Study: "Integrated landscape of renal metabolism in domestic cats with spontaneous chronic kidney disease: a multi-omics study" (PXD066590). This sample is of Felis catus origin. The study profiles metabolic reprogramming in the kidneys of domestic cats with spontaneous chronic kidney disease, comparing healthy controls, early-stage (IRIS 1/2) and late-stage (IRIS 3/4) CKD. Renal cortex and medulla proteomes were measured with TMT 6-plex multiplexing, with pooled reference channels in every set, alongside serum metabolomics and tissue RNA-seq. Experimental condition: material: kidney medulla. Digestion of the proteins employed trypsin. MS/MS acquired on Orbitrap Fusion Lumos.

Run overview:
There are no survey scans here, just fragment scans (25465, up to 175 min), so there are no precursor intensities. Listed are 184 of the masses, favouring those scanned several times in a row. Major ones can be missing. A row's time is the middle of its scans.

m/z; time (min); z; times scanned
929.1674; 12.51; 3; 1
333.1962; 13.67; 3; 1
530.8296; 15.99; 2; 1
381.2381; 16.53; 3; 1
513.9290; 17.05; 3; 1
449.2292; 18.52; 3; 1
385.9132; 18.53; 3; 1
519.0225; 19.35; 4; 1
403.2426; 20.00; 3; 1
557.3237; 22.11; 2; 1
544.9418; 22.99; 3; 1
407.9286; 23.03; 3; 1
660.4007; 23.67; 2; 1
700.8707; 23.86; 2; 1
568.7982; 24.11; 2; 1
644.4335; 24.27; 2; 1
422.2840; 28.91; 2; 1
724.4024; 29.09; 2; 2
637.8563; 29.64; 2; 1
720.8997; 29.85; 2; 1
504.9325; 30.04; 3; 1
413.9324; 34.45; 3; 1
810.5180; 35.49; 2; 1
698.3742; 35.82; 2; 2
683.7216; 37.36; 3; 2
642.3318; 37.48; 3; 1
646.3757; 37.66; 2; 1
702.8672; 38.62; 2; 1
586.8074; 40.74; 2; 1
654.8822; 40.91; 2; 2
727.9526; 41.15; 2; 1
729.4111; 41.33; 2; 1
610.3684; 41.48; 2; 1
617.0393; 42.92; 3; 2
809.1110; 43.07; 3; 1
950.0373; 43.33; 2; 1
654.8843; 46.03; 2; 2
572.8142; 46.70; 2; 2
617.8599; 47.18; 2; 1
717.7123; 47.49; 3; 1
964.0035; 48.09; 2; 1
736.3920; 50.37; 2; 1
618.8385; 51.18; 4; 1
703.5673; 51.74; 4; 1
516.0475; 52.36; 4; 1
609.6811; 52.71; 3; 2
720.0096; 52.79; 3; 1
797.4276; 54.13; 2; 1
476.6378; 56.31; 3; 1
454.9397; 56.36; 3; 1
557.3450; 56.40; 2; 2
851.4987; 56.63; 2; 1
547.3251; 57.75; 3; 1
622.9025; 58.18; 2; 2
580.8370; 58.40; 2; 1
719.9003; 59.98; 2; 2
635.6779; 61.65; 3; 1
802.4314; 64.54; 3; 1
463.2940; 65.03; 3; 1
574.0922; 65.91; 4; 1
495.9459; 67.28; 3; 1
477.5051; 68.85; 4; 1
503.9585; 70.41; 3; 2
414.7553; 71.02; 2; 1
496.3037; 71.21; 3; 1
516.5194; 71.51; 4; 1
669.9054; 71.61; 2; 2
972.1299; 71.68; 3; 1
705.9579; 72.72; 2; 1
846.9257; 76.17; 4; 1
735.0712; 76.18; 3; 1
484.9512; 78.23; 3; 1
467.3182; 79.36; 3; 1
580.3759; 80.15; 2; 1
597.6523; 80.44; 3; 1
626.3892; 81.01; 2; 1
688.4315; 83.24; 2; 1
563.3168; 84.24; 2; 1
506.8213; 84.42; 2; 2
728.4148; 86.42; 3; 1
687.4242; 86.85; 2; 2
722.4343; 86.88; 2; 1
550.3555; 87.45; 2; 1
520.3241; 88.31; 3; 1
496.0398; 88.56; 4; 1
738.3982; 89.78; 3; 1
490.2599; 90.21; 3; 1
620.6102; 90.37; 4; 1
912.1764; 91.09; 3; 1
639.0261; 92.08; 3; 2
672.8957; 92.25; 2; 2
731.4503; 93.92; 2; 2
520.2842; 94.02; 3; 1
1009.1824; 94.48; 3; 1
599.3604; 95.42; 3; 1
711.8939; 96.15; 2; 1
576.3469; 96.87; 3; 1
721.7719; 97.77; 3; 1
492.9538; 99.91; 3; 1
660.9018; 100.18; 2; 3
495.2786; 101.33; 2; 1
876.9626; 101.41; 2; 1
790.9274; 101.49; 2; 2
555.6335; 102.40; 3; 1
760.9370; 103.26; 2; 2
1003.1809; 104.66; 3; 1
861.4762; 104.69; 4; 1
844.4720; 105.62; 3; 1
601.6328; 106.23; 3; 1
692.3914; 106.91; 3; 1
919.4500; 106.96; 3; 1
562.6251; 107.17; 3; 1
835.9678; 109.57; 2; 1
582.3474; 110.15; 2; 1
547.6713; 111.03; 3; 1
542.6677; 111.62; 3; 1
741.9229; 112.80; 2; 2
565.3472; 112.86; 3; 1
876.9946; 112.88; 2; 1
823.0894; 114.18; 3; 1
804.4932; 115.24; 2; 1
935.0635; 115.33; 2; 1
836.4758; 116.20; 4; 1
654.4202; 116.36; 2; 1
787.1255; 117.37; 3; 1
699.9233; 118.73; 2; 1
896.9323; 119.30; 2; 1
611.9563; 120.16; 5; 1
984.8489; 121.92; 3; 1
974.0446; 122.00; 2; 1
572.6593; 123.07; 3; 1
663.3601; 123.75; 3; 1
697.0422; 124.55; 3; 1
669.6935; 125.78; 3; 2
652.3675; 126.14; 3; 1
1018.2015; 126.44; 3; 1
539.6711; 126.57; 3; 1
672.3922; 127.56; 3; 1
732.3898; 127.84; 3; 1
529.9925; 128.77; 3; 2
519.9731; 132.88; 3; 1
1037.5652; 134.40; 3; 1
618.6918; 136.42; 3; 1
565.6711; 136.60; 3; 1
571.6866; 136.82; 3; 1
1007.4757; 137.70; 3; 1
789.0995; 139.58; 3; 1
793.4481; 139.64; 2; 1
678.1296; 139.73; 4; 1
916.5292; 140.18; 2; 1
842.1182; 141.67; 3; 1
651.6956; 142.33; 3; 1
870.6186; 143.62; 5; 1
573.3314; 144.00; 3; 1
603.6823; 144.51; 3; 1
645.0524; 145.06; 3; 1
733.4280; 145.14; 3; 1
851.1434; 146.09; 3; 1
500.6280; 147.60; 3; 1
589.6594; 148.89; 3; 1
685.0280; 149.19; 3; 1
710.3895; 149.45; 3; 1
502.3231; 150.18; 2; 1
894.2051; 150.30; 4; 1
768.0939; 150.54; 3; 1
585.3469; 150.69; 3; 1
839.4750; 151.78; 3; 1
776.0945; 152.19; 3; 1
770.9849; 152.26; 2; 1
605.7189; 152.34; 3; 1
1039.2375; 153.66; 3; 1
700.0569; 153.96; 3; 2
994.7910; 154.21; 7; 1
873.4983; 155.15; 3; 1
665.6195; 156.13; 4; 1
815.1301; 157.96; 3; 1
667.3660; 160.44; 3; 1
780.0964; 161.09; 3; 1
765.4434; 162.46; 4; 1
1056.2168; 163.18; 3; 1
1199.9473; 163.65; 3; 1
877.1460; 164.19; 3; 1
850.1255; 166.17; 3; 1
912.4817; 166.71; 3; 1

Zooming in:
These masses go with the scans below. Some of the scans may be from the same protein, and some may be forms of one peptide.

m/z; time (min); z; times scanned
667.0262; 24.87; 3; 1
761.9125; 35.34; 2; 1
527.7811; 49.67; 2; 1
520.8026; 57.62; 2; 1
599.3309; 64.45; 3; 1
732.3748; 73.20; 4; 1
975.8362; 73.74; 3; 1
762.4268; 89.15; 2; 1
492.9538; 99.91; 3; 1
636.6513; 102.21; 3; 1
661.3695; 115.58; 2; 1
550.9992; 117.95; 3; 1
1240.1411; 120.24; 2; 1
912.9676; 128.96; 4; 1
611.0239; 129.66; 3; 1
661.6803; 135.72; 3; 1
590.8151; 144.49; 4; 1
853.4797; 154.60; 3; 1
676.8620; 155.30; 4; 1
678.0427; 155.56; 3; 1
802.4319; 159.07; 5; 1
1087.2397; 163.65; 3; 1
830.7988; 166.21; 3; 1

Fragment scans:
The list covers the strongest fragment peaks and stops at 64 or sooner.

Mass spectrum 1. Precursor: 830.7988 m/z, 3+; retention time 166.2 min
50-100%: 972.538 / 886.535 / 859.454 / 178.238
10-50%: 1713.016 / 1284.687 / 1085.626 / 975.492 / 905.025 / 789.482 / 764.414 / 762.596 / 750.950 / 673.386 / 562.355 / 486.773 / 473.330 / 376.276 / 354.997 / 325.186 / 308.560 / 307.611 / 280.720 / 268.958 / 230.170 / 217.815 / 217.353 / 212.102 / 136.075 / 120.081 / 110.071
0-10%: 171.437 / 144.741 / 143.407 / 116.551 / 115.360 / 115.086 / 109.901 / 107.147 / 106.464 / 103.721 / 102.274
Marked peaks:
y1	376.28
y2	562.36
y4	789.48
y5	886.54
b4	673.39
b6	859.45
b7	972.54
b8	1085.63
internal PN	212.10
internal PNL	325.19
imm. F	120.08
cleaved tag	230.17
Candidate sequences:
1) [TMT6plex]-LLC[Carbamidomethyl]GADLLESFGVPNLWK[TMT6plex] [very likely, 90%]

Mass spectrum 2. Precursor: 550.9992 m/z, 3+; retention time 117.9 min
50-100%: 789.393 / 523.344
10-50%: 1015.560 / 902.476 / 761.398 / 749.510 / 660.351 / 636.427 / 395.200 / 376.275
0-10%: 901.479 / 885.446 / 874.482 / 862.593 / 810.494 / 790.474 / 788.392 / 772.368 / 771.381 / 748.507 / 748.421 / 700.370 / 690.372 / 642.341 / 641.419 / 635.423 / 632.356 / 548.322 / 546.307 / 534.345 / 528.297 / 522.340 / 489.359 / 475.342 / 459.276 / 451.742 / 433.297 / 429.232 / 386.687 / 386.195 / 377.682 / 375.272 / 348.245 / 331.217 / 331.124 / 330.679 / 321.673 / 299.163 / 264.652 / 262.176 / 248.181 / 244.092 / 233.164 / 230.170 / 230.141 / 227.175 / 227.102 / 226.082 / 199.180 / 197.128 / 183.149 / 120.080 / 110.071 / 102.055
Marked peaks:
y1	376.28
y2	523.34
y2++	262.18
y3	636.43
y4	749.51
y5	862.59
b1	331.22
b2	459.28
b3	546.31
b4	660.35
b5	789.39
b6	902.48
b7	1015.56
b3-H2O	528.30
b4-H2O	642.34
b5-H2O	771.38
b5-NH3	772.37
b6-NH3	885.45
a4	632.36
a5	761.40
a6	874.48
internal IL-CO	199.18
internal NE-H2O	226.08
internal IL	227.18
internal NE	244.09
internal SNE	331.12
imm. E	102.06
imm. F	120.08
cleaved tag	230.17
Candidate sequences:
1) [TMT6plex]-TQSNEILLFK[TMT6plex] [near certain, 99%]

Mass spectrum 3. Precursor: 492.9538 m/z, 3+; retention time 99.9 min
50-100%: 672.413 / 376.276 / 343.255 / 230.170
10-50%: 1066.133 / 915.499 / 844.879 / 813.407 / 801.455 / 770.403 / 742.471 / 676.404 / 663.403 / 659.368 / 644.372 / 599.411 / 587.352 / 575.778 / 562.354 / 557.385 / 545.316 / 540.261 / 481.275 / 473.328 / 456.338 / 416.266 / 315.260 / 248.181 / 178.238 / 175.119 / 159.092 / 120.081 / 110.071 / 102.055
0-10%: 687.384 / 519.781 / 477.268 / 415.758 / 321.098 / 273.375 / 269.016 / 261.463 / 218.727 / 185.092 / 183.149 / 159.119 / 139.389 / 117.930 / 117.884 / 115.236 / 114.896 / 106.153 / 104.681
Marked peaks:
y1	376.28
y2	562.35
y3	676.40
b1	343.26
b2	456.34
b3	557.39
b4	672.41
b5	801.46
b6	915.50
y3-NH3	659.37
a1	315.26
imm. E	102.06
imm. W	159.09
cleaved tag	230.17
Candidate sequences:
1) [TMT6plex]-IITDENWK[TMT6plex] [near certain, 99%]

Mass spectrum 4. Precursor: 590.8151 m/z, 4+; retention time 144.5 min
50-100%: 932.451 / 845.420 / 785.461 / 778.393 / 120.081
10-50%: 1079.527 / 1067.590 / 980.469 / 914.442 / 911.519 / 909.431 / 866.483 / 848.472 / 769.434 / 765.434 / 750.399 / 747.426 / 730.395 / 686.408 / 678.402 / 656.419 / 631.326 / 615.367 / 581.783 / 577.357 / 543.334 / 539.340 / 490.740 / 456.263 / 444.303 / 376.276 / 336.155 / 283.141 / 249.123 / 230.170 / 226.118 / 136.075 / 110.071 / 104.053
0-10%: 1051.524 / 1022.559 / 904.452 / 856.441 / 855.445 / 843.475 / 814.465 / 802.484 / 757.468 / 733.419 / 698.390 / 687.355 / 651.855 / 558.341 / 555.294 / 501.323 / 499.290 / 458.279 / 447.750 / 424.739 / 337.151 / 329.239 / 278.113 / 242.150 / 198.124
Marked peaks:
y1	376.28
y2	539.34
y3	686.41
y4	814.47
y5	911.52
y5++	456.26
b5	631.33
b6	778.39
b7	909.43
b8	980.47
y5-NH3++	447.75
y6-H2O	1022.56
a6	750.40
internal GAI	242.15
imm. M	104.05
imm. F	120.08
imm. Y	136.08
cleaved tag	230.17
Candidate sequences:
1) [TMT6plex]-TADGGFMAVGAIEPQFYK[TMT6plex] [near certain, 99%]

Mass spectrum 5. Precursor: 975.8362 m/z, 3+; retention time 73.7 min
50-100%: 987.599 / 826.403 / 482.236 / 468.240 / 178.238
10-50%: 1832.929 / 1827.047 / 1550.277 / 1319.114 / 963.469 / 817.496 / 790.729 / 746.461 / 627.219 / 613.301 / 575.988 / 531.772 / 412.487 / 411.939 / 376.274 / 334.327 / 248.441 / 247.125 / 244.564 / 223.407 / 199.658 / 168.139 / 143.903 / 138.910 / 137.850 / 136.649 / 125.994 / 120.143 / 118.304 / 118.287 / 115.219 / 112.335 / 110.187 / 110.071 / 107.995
Marked peaks:
y1	376.27
y4	746.46
y5	817.50
y7	987.60
b5	826.40
b6	963.47
b6++	482.24
b7++	531.77
b8++	613.30
imm. H	110.07
Candidate sequences:
1) [TMT6plex]-HIDC[Carbamidomethyl]AHVYQNENEVGLAIQEK[TMT6plex] [very likely, 90%]

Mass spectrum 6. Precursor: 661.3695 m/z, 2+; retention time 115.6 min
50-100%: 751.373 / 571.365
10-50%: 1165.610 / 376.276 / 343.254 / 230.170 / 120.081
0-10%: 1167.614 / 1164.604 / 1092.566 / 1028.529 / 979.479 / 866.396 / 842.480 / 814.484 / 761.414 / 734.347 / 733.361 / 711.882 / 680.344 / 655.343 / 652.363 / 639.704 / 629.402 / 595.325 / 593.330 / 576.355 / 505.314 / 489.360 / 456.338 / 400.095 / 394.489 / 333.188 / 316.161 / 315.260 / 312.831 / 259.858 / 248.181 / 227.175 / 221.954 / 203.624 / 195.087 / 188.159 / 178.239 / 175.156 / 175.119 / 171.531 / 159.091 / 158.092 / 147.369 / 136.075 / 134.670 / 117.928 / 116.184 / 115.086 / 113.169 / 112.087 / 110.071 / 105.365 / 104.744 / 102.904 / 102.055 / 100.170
Marked peaks:
y1	175.12
y3	333.19
y7	751.37
y8	866.40
y9	979.48
b1	343.25
b2	456.34
b3	571.37
b6	842.48
y1-NH3	158.09
y3-NH3	316.16
y7-H2O	733.36
y7-NH3	734.35
a1	315.26
a6	814.48
p-H2O++	652.36
imm. R-NH3	112.09
imm. F	120.08
cleaved tag	230.17
Candidate sequences:
1) [TMT6plex]-LLDPSSFTGR [near certain, 99%]

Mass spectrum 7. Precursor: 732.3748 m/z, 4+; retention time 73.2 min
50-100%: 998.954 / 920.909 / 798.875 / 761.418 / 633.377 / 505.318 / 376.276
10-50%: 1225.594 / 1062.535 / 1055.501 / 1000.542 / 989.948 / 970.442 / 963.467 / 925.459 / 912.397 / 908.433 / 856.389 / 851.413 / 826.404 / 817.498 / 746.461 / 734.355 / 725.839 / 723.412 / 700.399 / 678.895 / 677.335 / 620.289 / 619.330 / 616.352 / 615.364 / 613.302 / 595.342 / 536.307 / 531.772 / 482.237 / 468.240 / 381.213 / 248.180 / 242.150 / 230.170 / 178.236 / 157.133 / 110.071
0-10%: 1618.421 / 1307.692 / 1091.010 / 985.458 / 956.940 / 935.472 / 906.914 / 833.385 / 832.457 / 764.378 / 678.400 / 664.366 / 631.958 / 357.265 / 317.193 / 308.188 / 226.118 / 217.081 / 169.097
Compared with scan 5, this peptide measures about 0.98 Da heavier. Shared peaks include scan 5's b5, b6, b6++, b7++, b8++, y1, y4 and y5.
Marked peaks:
y1	376.28
y2	505.32
y3	633.38
y3++	317.19
y4	746.46
y5	817.50
b3	595.34
b5	826.40
b6	963.47
b6++	482.24
b7	1062.54
b7++	531.77
b8	1225.59
b8++	613.30
b9++	677.34
b10++	734.36
b11++	798.88
b12++	856.39
b13++	920.91
b14++	970.44
b15++	998.95
b16++	1055.50
b17++	1091.01
y3-H2O	615.36
y3-NH3	616.35
y3-H2O++	308.19
b10-NH3++	725.84
b13-NH3++	912.40
b15-H2O++	989.95
a6	935.47
internal IQ	242.15
imm. H	110.07
cleaved tag	230.17
Candidate sequences:
1) [TMT6plex]-HIDC[Carbamidomethyl]AHVYQNEN[Deamidated]EVGLAIQEK[TMT6plex] [near certain, 99%]

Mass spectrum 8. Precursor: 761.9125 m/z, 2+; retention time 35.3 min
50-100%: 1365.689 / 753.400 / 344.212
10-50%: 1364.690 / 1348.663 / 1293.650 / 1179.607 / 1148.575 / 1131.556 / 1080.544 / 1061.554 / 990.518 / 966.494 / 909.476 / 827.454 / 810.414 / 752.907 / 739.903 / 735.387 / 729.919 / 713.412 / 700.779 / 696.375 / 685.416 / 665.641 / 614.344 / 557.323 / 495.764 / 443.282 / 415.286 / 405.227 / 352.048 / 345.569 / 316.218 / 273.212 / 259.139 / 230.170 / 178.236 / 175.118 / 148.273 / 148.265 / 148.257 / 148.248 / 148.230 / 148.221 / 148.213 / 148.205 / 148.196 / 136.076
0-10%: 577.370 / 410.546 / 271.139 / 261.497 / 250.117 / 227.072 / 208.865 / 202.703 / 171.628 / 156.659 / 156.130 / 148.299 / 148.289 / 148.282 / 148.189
Marked peaks:
y1	175.12
y7	810.41
y8	909.48
y9	966.49
y10	1080.54
y11	1179.61
b1	344.21
b2	443.28
b3	557.32
b4	614.34
b5	713.41
b6	827.45
b7	990.52
b8	1061.55
y2-NH3	259.14
b9-NH3	1131.56
a1	316.22
a2	415.29
a5	685.42
p-H2O++	752.91
p-NH3++	753.40
internal VNG	271.14
imm. Y	136.08
cleaved tag	230.17
Candidate sequences:
1) [TMT6plex]-NVNGVNYASVTR [near certain, 99%]

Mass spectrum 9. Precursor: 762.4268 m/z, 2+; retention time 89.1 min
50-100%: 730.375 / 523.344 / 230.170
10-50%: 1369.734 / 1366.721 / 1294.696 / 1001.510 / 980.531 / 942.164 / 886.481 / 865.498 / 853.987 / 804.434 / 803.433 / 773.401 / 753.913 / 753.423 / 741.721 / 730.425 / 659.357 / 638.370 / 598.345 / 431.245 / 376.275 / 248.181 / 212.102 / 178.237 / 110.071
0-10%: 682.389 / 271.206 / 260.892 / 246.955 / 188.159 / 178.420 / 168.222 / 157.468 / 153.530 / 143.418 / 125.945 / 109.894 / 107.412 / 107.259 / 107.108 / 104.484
Marked peaks:
y1	376.28
y2	523.34
y3	638.37
y5	865.50
y6	980.53
b2	431.25
b4	659.36
b5	773.40
b6	886.48
b7	1001.51
p-H2O++	753.42
p-NH3++	753.91
cleaved tag	230.17
Candidate sequences:
1) [TMT6plex]-SNLDNIDFK[TMT6plex] [near certain, 99%]

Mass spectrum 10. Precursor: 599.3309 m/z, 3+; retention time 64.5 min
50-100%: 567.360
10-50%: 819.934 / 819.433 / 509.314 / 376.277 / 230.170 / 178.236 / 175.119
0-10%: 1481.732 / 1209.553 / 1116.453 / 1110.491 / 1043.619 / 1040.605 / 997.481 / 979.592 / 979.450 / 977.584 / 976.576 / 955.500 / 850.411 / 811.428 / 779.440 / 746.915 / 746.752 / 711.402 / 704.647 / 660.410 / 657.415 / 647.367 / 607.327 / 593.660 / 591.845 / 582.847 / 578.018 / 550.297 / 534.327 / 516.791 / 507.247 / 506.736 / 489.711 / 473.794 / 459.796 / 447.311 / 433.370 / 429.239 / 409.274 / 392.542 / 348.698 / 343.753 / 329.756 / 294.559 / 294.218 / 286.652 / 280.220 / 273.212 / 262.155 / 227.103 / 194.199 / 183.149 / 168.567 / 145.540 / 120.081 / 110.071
Marked peaks:
y1	175.12
y7	850.41
y8	979.45
y9	1110.49
y10	1209.55
b1++	294.22
b2++	343.75
b3++	409.27
b4++	473.79
b5++	509.31
b6++	582.85
b7++	647.37
b8++	711.40
b9++	746.92
p-NH3+++	593.66
imm. F	120.08
cleaved tag	230.17
Candidate sequences:
1) [TMT6plex]-K[TMT6plex]VMEAFEQAER [near certain, 99%]

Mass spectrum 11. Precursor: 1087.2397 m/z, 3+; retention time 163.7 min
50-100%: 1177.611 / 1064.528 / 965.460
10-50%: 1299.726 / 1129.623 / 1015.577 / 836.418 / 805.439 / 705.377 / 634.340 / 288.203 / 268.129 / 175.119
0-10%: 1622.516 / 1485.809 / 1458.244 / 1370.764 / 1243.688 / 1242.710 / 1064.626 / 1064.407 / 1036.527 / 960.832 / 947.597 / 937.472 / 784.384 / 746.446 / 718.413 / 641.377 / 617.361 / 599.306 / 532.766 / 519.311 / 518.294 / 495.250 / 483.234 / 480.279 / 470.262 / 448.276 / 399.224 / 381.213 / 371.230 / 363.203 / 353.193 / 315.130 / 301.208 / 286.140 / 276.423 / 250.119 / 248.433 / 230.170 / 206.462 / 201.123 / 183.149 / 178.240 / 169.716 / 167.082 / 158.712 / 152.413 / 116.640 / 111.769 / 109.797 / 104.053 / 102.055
Marked peaks:
y1	175.12
y2	288.20
y4	518.29
y5	617.36
y6	718.41
y7	805.44
y9	1015.58
y10	1129.62
y11	1242.71
y12	1299.73
y13	1370.76
b1	301.21
b2	448.28
b3	519.31
b4	634.34
b5	705.38
b6	836.42
b7	965.46
b8	1064.53
b9	1177.61
a8	1036.53
internal IS	201.12
internal PST-H2O	268.13
internal PST	286.14
internal AEN	315.13
internal IPST	399.22
internal PSTLA	470.26
internal PSTLAE	599.31
imm. E	102.06
imm. M	104.05
cleaved tag	230.17
Candidate sequences:
1) [TMT6plex]-AFADAMEVIPSTLAENAGLNPISTVTELR [near certain, 99%]

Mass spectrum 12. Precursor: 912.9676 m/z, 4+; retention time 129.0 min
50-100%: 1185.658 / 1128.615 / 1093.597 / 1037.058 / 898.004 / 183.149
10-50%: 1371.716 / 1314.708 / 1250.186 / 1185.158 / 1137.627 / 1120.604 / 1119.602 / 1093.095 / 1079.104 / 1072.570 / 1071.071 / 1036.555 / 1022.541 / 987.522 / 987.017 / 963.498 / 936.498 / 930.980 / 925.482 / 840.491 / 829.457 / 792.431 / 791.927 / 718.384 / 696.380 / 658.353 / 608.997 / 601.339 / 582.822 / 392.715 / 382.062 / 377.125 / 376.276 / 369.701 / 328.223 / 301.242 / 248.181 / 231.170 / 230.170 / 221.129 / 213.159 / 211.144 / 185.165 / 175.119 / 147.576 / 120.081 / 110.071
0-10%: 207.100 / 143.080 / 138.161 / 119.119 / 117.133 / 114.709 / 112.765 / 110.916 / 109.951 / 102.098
Marked peaks:
y2	231.17
y3	328.22
b2	213.16
b8	1137.63
b12++	840.49
b13++	898.00
b15++	1036.56
b16++	1093.10
b17++	1128.62
b18++	1185.16
b8-NH3	1120.60
b17-H2O++	1119.60
a2	185.17
imm. F	120.08
cleaved tag	230.17
b15++ iso1	1037.06
b16++ iso1	1093.60
Candidate sequences:
1) IVTSTYK[TMT6plex]DGK[TMT6plex]GADYNLAIEENC[Carbamidomethyl]TFGDPIV [very likely, 90%]

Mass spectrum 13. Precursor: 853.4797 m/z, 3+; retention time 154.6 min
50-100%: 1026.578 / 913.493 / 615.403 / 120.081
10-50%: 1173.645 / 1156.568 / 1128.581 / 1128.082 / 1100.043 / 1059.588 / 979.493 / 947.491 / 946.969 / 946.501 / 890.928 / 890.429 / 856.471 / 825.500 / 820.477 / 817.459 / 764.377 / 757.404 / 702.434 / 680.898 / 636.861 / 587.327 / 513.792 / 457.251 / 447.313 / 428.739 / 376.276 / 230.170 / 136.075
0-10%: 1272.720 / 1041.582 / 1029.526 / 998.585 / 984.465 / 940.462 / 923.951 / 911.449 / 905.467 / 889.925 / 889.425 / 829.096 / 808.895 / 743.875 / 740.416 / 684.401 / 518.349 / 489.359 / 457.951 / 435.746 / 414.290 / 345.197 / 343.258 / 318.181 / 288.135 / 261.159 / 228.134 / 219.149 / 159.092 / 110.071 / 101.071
Marked peaks:
y1	376.28
y2	447.31
y3	518.35
y4	615.40
y5	702.43
y6	817.46
y7	946.50
y8	1059.59
b1	343.26
b2	414.29
b6	757.40
b7	856.47
b8	913.49
b9	1026.58
b10	1173.65
b11	1272.72
y8-H2O	1041.58
a9	998.59
internal VAG	228.13
internal IF	261.16
internal GIF	318.18
imm. F	120.08
cleaved tag	230.17
Candidate sequences:
1) [TMT6plex]-LAGGNDVGIFVAGVLEDSPAAK[TMT6plex] [near certain, 99%]

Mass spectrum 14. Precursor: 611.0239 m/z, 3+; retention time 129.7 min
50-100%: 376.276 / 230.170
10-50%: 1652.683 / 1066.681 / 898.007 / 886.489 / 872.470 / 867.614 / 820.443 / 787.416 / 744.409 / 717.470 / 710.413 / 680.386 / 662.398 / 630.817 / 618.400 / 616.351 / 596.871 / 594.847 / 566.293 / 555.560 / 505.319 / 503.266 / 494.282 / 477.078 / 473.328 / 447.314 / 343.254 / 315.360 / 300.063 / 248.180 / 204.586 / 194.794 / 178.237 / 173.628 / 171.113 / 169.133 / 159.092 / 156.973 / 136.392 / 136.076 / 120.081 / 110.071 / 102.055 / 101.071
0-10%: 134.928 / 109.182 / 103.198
Marked peaks:
y1	376.28
y2	505.32
y3	618.40
y4	717.47
b3	503.27
b4	616.35
b5	744.41
b6	872.47
imm. Q	101.07
imm. E	102.06
cleaved tag	230.17
Candidate sequences:
1) [TMT6plex]-DSALQQLEVLEK[TMT6plex] [near certain, 99%]

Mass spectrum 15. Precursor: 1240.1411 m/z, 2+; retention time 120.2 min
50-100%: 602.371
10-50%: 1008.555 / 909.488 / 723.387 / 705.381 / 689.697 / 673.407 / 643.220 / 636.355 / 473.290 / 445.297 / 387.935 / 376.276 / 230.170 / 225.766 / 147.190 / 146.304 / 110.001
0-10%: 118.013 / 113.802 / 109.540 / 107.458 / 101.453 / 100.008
Marked peaks:
y1	376.28
y3	602.37
y4	673.41
b3	473.29
b4	636.36
b5	723.39
b7	909.49
b8	1008.56
b5-H2O	705.38
a3	445.30
cleaved tag	230.17
Candidate sequences:
1) [TMT6plex]-SGVYSVSVGGSDAYFTAPEK[TMT6plex] [very likely, 90%]

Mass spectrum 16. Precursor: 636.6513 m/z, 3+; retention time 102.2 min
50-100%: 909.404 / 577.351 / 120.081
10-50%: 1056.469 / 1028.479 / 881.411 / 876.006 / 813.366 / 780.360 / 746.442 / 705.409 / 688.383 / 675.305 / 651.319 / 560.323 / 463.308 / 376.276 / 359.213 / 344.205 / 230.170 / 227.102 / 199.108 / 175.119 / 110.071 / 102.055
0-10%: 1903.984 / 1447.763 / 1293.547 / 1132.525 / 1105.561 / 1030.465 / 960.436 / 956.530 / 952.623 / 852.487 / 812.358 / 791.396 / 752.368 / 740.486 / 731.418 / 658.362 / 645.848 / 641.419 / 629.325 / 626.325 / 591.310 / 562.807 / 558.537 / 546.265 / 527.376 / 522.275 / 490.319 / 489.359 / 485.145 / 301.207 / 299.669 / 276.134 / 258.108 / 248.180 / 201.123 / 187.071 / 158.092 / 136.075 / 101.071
Marked peaks:
y1	376.28
y2	463.31
y3	577.35
y4	705.41
y8++	629.33
b1	359.21
b2	522.28
b3	651.32
b4	780.36
b5	909.40
b6	1056.47
y3-NH3	560.32
y4-NH3	688.38
y4-H2O++	344.21
a4	752.37
a5	881.41
a6	1028.48
internal FQ	276.13
imm. Q	101.07
imm. E	102.06
imm. F	120.08
imm. Y	136.08
cleaved tag	230.17
Candidate sequences:
1) [TMT6plex]-EYEEEFFQNSK[TMT6plex] [near certain, 99%]

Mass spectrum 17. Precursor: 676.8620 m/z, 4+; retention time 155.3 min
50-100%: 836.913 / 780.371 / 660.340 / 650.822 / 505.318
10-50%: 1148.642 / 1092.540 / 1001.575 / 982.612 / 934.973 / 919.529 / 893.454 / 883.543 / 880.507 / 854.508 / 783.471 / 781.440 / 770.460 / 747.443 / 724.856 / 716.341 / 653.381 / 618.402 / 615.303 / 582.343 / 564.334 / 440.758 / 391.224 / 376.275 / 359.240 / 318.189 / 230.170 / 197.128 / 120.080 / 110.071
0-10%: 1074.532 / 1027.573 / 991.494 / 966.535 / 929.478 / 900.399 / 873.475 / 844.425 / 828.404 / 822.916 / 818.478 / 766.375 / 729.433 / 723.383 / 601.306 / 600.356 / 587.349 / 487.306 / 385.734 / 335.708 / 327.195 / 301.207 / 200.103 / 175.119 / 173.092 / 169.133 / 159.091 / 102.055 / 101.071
Marked peaks:
y1	376.28
y2	505.32
y3	618.40
y4	747.44
y5	818.48
y6	919.53
b4	660.34
b6	844.43
b7	991.49
b8	1092.54
b9++	615.30
b10++	650.82
b11++	716.34
b12++	780.37
b13++	836.91
b14++	893.45
y2-H2O	487.31
y4-H2O	729.43
b8-H2O	1074.53
b13-NH3++	828.40
b15-H2O++	934.97
internal TA	173.09
imm. Q	101.07
imm. E	102.06
imm. H	110.07
imm. F	120.08
cleaved tag	230.17
Candidate sequences:
1) [TMT6plex]-DSLDPSFTHAMQLLTAEIEK[TMT6plex] [near certain, 99%]

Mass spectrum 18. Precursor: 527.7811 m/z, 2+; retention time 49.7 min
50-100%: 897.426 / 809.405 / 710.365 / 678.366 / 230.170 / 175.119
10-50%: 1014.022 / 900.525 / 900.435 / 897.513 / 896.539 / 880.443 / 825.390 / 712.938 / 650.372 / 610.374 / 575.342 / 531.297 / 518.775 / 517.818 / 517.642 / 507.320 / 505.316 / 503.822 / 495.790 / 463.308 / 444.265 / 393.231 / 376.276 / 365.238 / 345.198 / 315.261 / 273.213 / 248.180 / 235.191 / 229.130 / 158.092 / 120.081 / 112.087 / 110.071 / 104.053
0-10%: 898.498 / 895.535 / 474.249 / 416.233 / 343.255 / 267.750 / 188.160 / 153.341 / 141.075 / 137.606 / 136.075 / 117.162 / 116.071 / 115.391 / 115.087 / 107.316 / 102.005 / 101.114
Marked peaks:
y1	175.12
y6	710.37
b1	345.20
b2	444.27
b3	531.30
b4	678.37
b5	809.41
b6	880.44
y1-NH3	158.09
y2-NH3	229.13
a4	650.37
p-H2O++	518.78
imm. M	104.05
imm. R-NH3	112.09
imm. F	120.08
cleaved tag	230.17
Candidate sequences:
1) [TMT6plex]-DVSFMAR [near certain, 98%]

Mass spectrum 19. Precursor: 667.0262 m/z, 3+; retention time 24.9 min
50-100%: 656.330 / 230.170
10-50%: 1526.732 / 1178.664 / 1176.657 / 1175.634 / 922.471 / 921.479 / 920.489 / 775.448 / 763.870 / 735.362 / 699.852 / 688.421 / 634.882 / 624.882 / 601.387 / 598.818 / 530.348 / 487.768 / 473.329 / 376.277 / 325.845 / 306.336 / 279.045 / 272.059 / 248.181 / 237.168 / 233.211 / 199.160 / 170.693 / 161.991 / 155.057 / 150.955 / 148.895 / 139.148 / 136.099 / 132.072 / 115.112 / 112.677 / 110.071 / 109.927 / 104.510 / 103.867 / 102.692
Marked peaks:
y1	376.28
y2	473.33
y2++	237.17
y3	530.35
y4	601.39
y5	688.42
y6	775.45
b6++	487.77
b9++	656.33
b10++	699.85
b11++	735.36
b12	1526.73
b12++	763.87
y7-H2O	920.49
y7-NH3	921.48
cleaved tag	230.17
Candidate sequences:
1) [TMT6plex]-YRPEAQSYSSAGPK[TMT6plex] [near certain, 99%]

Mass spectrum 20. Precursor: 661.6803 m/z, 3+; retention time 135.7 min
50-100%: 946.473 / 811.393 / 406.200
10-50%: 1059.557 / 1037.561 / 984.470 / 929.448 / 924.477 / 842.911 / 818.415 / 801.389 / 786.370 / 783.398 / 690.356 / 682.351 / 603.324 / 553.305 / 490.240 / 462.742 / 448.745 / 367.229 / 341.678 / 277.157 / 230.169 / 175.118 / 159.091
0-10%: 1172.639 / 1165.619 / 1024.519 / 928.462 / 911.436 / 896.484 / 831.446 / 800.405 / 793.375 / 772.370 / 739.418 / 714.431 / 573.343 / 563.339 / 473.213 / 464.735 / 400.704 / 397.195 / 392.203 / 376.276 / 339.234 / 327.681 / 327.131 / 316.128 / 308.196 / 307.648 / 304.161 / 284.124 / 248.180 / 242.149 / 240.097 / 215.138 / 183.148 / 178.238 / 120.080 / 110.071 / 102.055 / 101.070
Marked peaks:
y1	175.12
y2	304.16
y3	490.24
y4	603.32
y5	690.36
y6	818.42
y7	946.47
y8	1059.56
y9	1172.64
b1	367.23
b2	553.31
b2++	277.16
b3	682.35
b3++	341.68
b4	811.39
b4++	406.20
b5	924.48
b5++	462.74
b6	1037.56
b7	1165.62
y3-NH3	473.21
y6-H2O	800.41
y6-NH3	801.39
y6-H2O++	400.70
y7-H2O	928.46
y7-NH3	929.45
y7-H2O++	464.74
b4-H2O	793.38
b4-H2O++	397.20
a1	339.23
a4	783.40
a5	896.48
internal LQ	242.15
internal WE	316.13
imm. Q	101.07
imm. E	102.06
imm. H	110.07
imm. W	159.09
cleaved tag	230.17
Candidate sequences:
1) [TMT6plex]-HWEEILQQSLWER [near certain, 99%]

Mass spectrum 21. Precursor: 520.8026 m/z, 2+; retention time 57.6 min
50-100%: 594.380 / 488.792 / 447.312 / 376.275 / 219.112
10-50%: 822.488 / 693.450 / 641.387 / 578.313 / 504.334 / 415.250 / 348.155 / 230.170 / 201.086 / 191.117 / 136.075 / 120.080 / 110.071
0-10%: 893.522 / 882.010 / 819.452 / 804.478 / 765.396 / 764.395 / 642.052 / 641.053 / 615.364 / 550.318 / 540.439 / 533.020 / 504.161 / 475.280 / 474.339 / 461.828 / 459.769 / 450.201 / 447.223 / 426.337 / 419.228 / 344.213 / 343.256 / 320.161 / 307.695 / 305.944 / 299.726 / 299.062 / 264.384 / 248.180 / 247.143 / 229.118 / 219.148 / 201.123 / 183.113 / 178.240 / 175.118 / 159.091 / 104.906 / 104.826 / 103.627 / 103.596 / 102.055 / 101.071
Marked peaks:
y1	376.28
y2	447.31
y3	594.38
y4	693.45
y5	822.49
y6	893.52
b2	219.11
b3	348.16
b4	447.22
y5-H2O	804.48
a2	191.12
a3	320.16
a4	419.23
internal AE	201.09
internal EV-CO	201.12
internal VF-CO	219.15
internal EV	229.12
internal VF	247.14
imm. E	102.06
imm. F	120.08
cleaved tag	230.17
Candidate sequences:
1) FAEVFAK[TMT6plex] [near certain, 99%]

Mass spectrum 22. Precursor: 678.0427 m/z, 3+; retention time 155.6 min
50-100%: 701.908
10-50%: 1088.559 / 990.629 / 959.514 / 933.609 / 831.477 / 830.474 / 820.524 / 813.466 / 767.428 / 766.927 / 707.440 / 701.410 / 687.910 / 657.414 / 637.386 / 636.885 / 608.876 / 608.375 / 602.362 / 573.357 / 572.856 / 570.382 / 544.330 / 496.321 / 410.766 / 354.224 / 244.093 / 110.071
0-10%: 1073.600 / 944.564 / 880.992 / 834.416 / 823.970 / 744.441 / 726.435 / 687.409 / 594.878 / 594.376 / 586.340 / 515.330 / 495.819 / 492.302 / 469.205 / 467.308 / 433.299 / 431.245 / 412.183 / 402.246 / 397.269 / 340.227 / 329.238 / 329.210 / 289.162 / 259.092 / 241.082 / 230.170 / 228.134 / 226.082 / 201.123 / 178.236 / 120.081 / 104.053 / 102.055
Marked peaks:
y2	289.16
y3	402.25
y4	515.33
y5	602.36
y7	830.47
y8	959.51
y9	1088.56
b2	431.25
b3	544.33
b4	657.41
b5	744.44
b6	831.48
b7	944.56
b8	1073.60
b5-H2O	726.44
b6-H2O	813.47
imm. E	102.06
cleaved tag	230.17
Candidate sequences:
1) [TMT6plex]-NSLISSLEEEVSILNR [near certain, 99%]

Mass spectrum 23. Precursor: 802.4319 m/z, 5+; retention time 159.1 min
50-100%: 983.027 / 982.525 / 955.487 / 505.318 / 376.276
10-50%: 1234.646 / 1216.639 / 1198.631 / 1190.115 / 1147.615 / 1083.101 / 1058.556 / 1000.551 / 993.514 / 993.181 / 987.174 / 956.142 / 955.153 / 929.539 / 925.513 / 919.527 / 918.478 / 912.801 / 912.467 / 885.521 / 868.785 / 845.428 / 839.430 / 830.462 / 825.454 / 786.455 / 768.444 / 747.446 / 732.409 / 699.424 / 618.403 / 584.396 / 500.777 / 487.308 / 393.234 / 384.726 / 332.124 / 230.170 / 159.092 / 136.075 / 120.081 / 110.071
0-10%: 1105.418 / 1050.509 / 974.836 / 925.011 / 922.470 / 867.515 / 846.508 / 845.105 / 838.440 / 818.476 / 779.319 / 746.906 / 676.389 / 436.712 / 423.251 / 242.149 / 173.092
Against scan 17, this peptide measures about 1303.70 Da heavier. Recurring here: that scan's y1, y2, y3, y4, y5 and y6.
Marked peaks:
y1	376.28
y2	505.32
y3	618.40
y4	747.45
y5	818.48
y6	919.53
b1	393.23
b4	732.41
b12++	925.01
b13++	982.53
b17++	1198.63
b18+++	845.11
b19+++	868.79
b20+++	912.47
b21+++	955.15
y2-H2O	487.31
b17-NH3++	1190.12
imm. H	110.07
imm. F	120.08
imm. Y	136.08
cleaved tag	230.17
b20+++ iso1	912.80
b12++ iso1	925.51
b13++ iso1	983.03
Candidate sequences:
1) [TMT6plex]-YLPELMAEK[TMT6plex]DSLDPSFTHAMQLLTAEIEK[TMT6plex] [near certain, 99%]

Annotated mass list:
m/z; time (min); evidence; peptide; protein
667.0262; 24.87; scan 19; [TMT6plex]-YRPEAQSYSSAGPK[TMT6plex]; TJP1
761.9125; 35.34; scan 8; [TMT6plex]-NVNGVNYASVTR; CTSZ
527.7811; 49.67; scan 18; [TMT6plex]-DVSFMAR; SLC45A2
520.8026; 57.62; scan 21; FAEVFAK[TMT6plex]; SLC45A2
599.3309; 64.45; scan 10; [TMT6plex]-K[TMT6plex]VMEAFEQAER; TMEM91
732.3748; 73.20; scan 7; [TMT6plex]-HIDC[Carbamidomethyl]AHVYQNEN[Deamidated]EVGLAIQEK[TMT6plex]; AKR1B1
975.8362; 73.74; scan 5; [TMT6plex]-HIDC[Carbamidomethyl]AHVYQNENEVGLAIQEK[TMT6plex]; AKR1B1
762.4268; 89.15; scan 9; [TMT6plex]-SNLDNIDFK[TMT6plex]; ADSL
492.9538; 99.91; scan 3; [TMT6plex]-IITDENWK[TMT6plex]; TMX1
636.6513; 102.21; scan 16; [TMT6plex]-EYEEEFFQNSK[TMT6plex]; OPA1
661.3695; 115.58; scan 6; [TMT6plex]-LLDPSSFTGR; ADSL
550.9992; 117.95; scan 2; [TMT6plex]-TQSNEILLFK[TMT6plex]; CRP
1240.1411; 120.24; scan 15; [TMT6plex]-SGVYSVSVGGSDAYFTAPEK[TMT6plex]; CRP
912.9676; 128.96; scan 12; IVTSTYK[TMT6plex]DGK[TMT6plex]GADYNLAIEENC[Carbamidomethyl]TFGDPIV; CTSZ
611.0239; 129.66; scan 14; [TMT6plex]-DSALQQLEVLEK[TMT6plex]; NUMA1
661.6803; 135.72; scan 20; [TMT6plex]-HWEEILQQSLWER; OPA1
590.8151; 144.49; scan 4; [TMT6plex]-TADGGFMAVGAIEPQFYK[TMT6plex]; SLC45A2
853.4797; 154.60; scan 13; [TMT6plex]-LAGGNDVGIFVAGVLEDSPAAK[TMT6plex]; TJP1
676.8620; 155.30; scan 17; [TMT6plex]-DSLDPSFTHAMQLLTAEIEK[TMT6plex]; KHDRBS1
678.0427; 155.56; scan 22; [TMT6plex]-NSLISSLEEEVSILNR; NUMA1
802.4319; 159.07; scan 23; [TMT6plex]-YLPELMAEK[TMT6plex]DSLDPSFTHAMQLLTAEIEK[TMT6plex]; KHDRBS1
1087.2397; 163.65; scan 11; [TMT6plex]-AFADAMEVIPSTLAENAGLNPISTVTELR; CCT4
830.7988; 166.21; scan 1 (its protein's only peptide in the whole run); [TMT6plex]-LLC[Carbamidomethyl]GADLLESFGVPNLWK[TMT6plex]; NMNAT1 (rests on one peptide)

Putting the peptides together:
- Scans 2 and 15: 2 peptides of Pentraxin family member (CRP, A0ABI7XJI2). These scans cover residues 75-84 and 87-106 of its 223 residues.
- Scans 4, 18 and 21: 3 peptides of Alpha-methylacyl-CoA racemase (SLC45A2, A0ABI7Y157). These scans cover residues 42-48, 225-242 and 271-277 of its 362 residues.
- Scans 6 and 9: 2 peptides of Adenylosuccinate lyase (ADSL, A0ABI8ADP7). These scans cover residues 73-81 and 449-458 of its 490 residues.
- Scans 8 and 12: 2 peptides of cathepsin X (CTSZ, A0ABI7WAH0). These scans cover residues 125-136 and 330-358 of its 358 residues.
- Scans 13 and 19: 2 peptides of Tight junction protein 1 (TJP1, A0ABI7WLL3). These scans cover residues 663-684 and 1397-1410 of its 1994 residues.
- Scans 14 and 22: 2 peptides of Nuclear mitotic apparatus protein 1 N-terminal hook domain-containing protein (NUMA1, A0ABI8A9V2). These scans cover residues 599-610 and 1234-1249 of its 2124 residues.
- Scans 16 and 20: 2 peptides of Dynamin-like GTPase OPA1, mitochondrial (OPA1, A0ABI7ZJL2). These scans cover residues 572-582 and 670-682 of its 1015 residues.
- Scans 17 and 23: 2 peptides of K Homology domain-containing protein (KHDRBS1, A0ABI8AL60). These scans cover residues 103-131 of its 443 residues.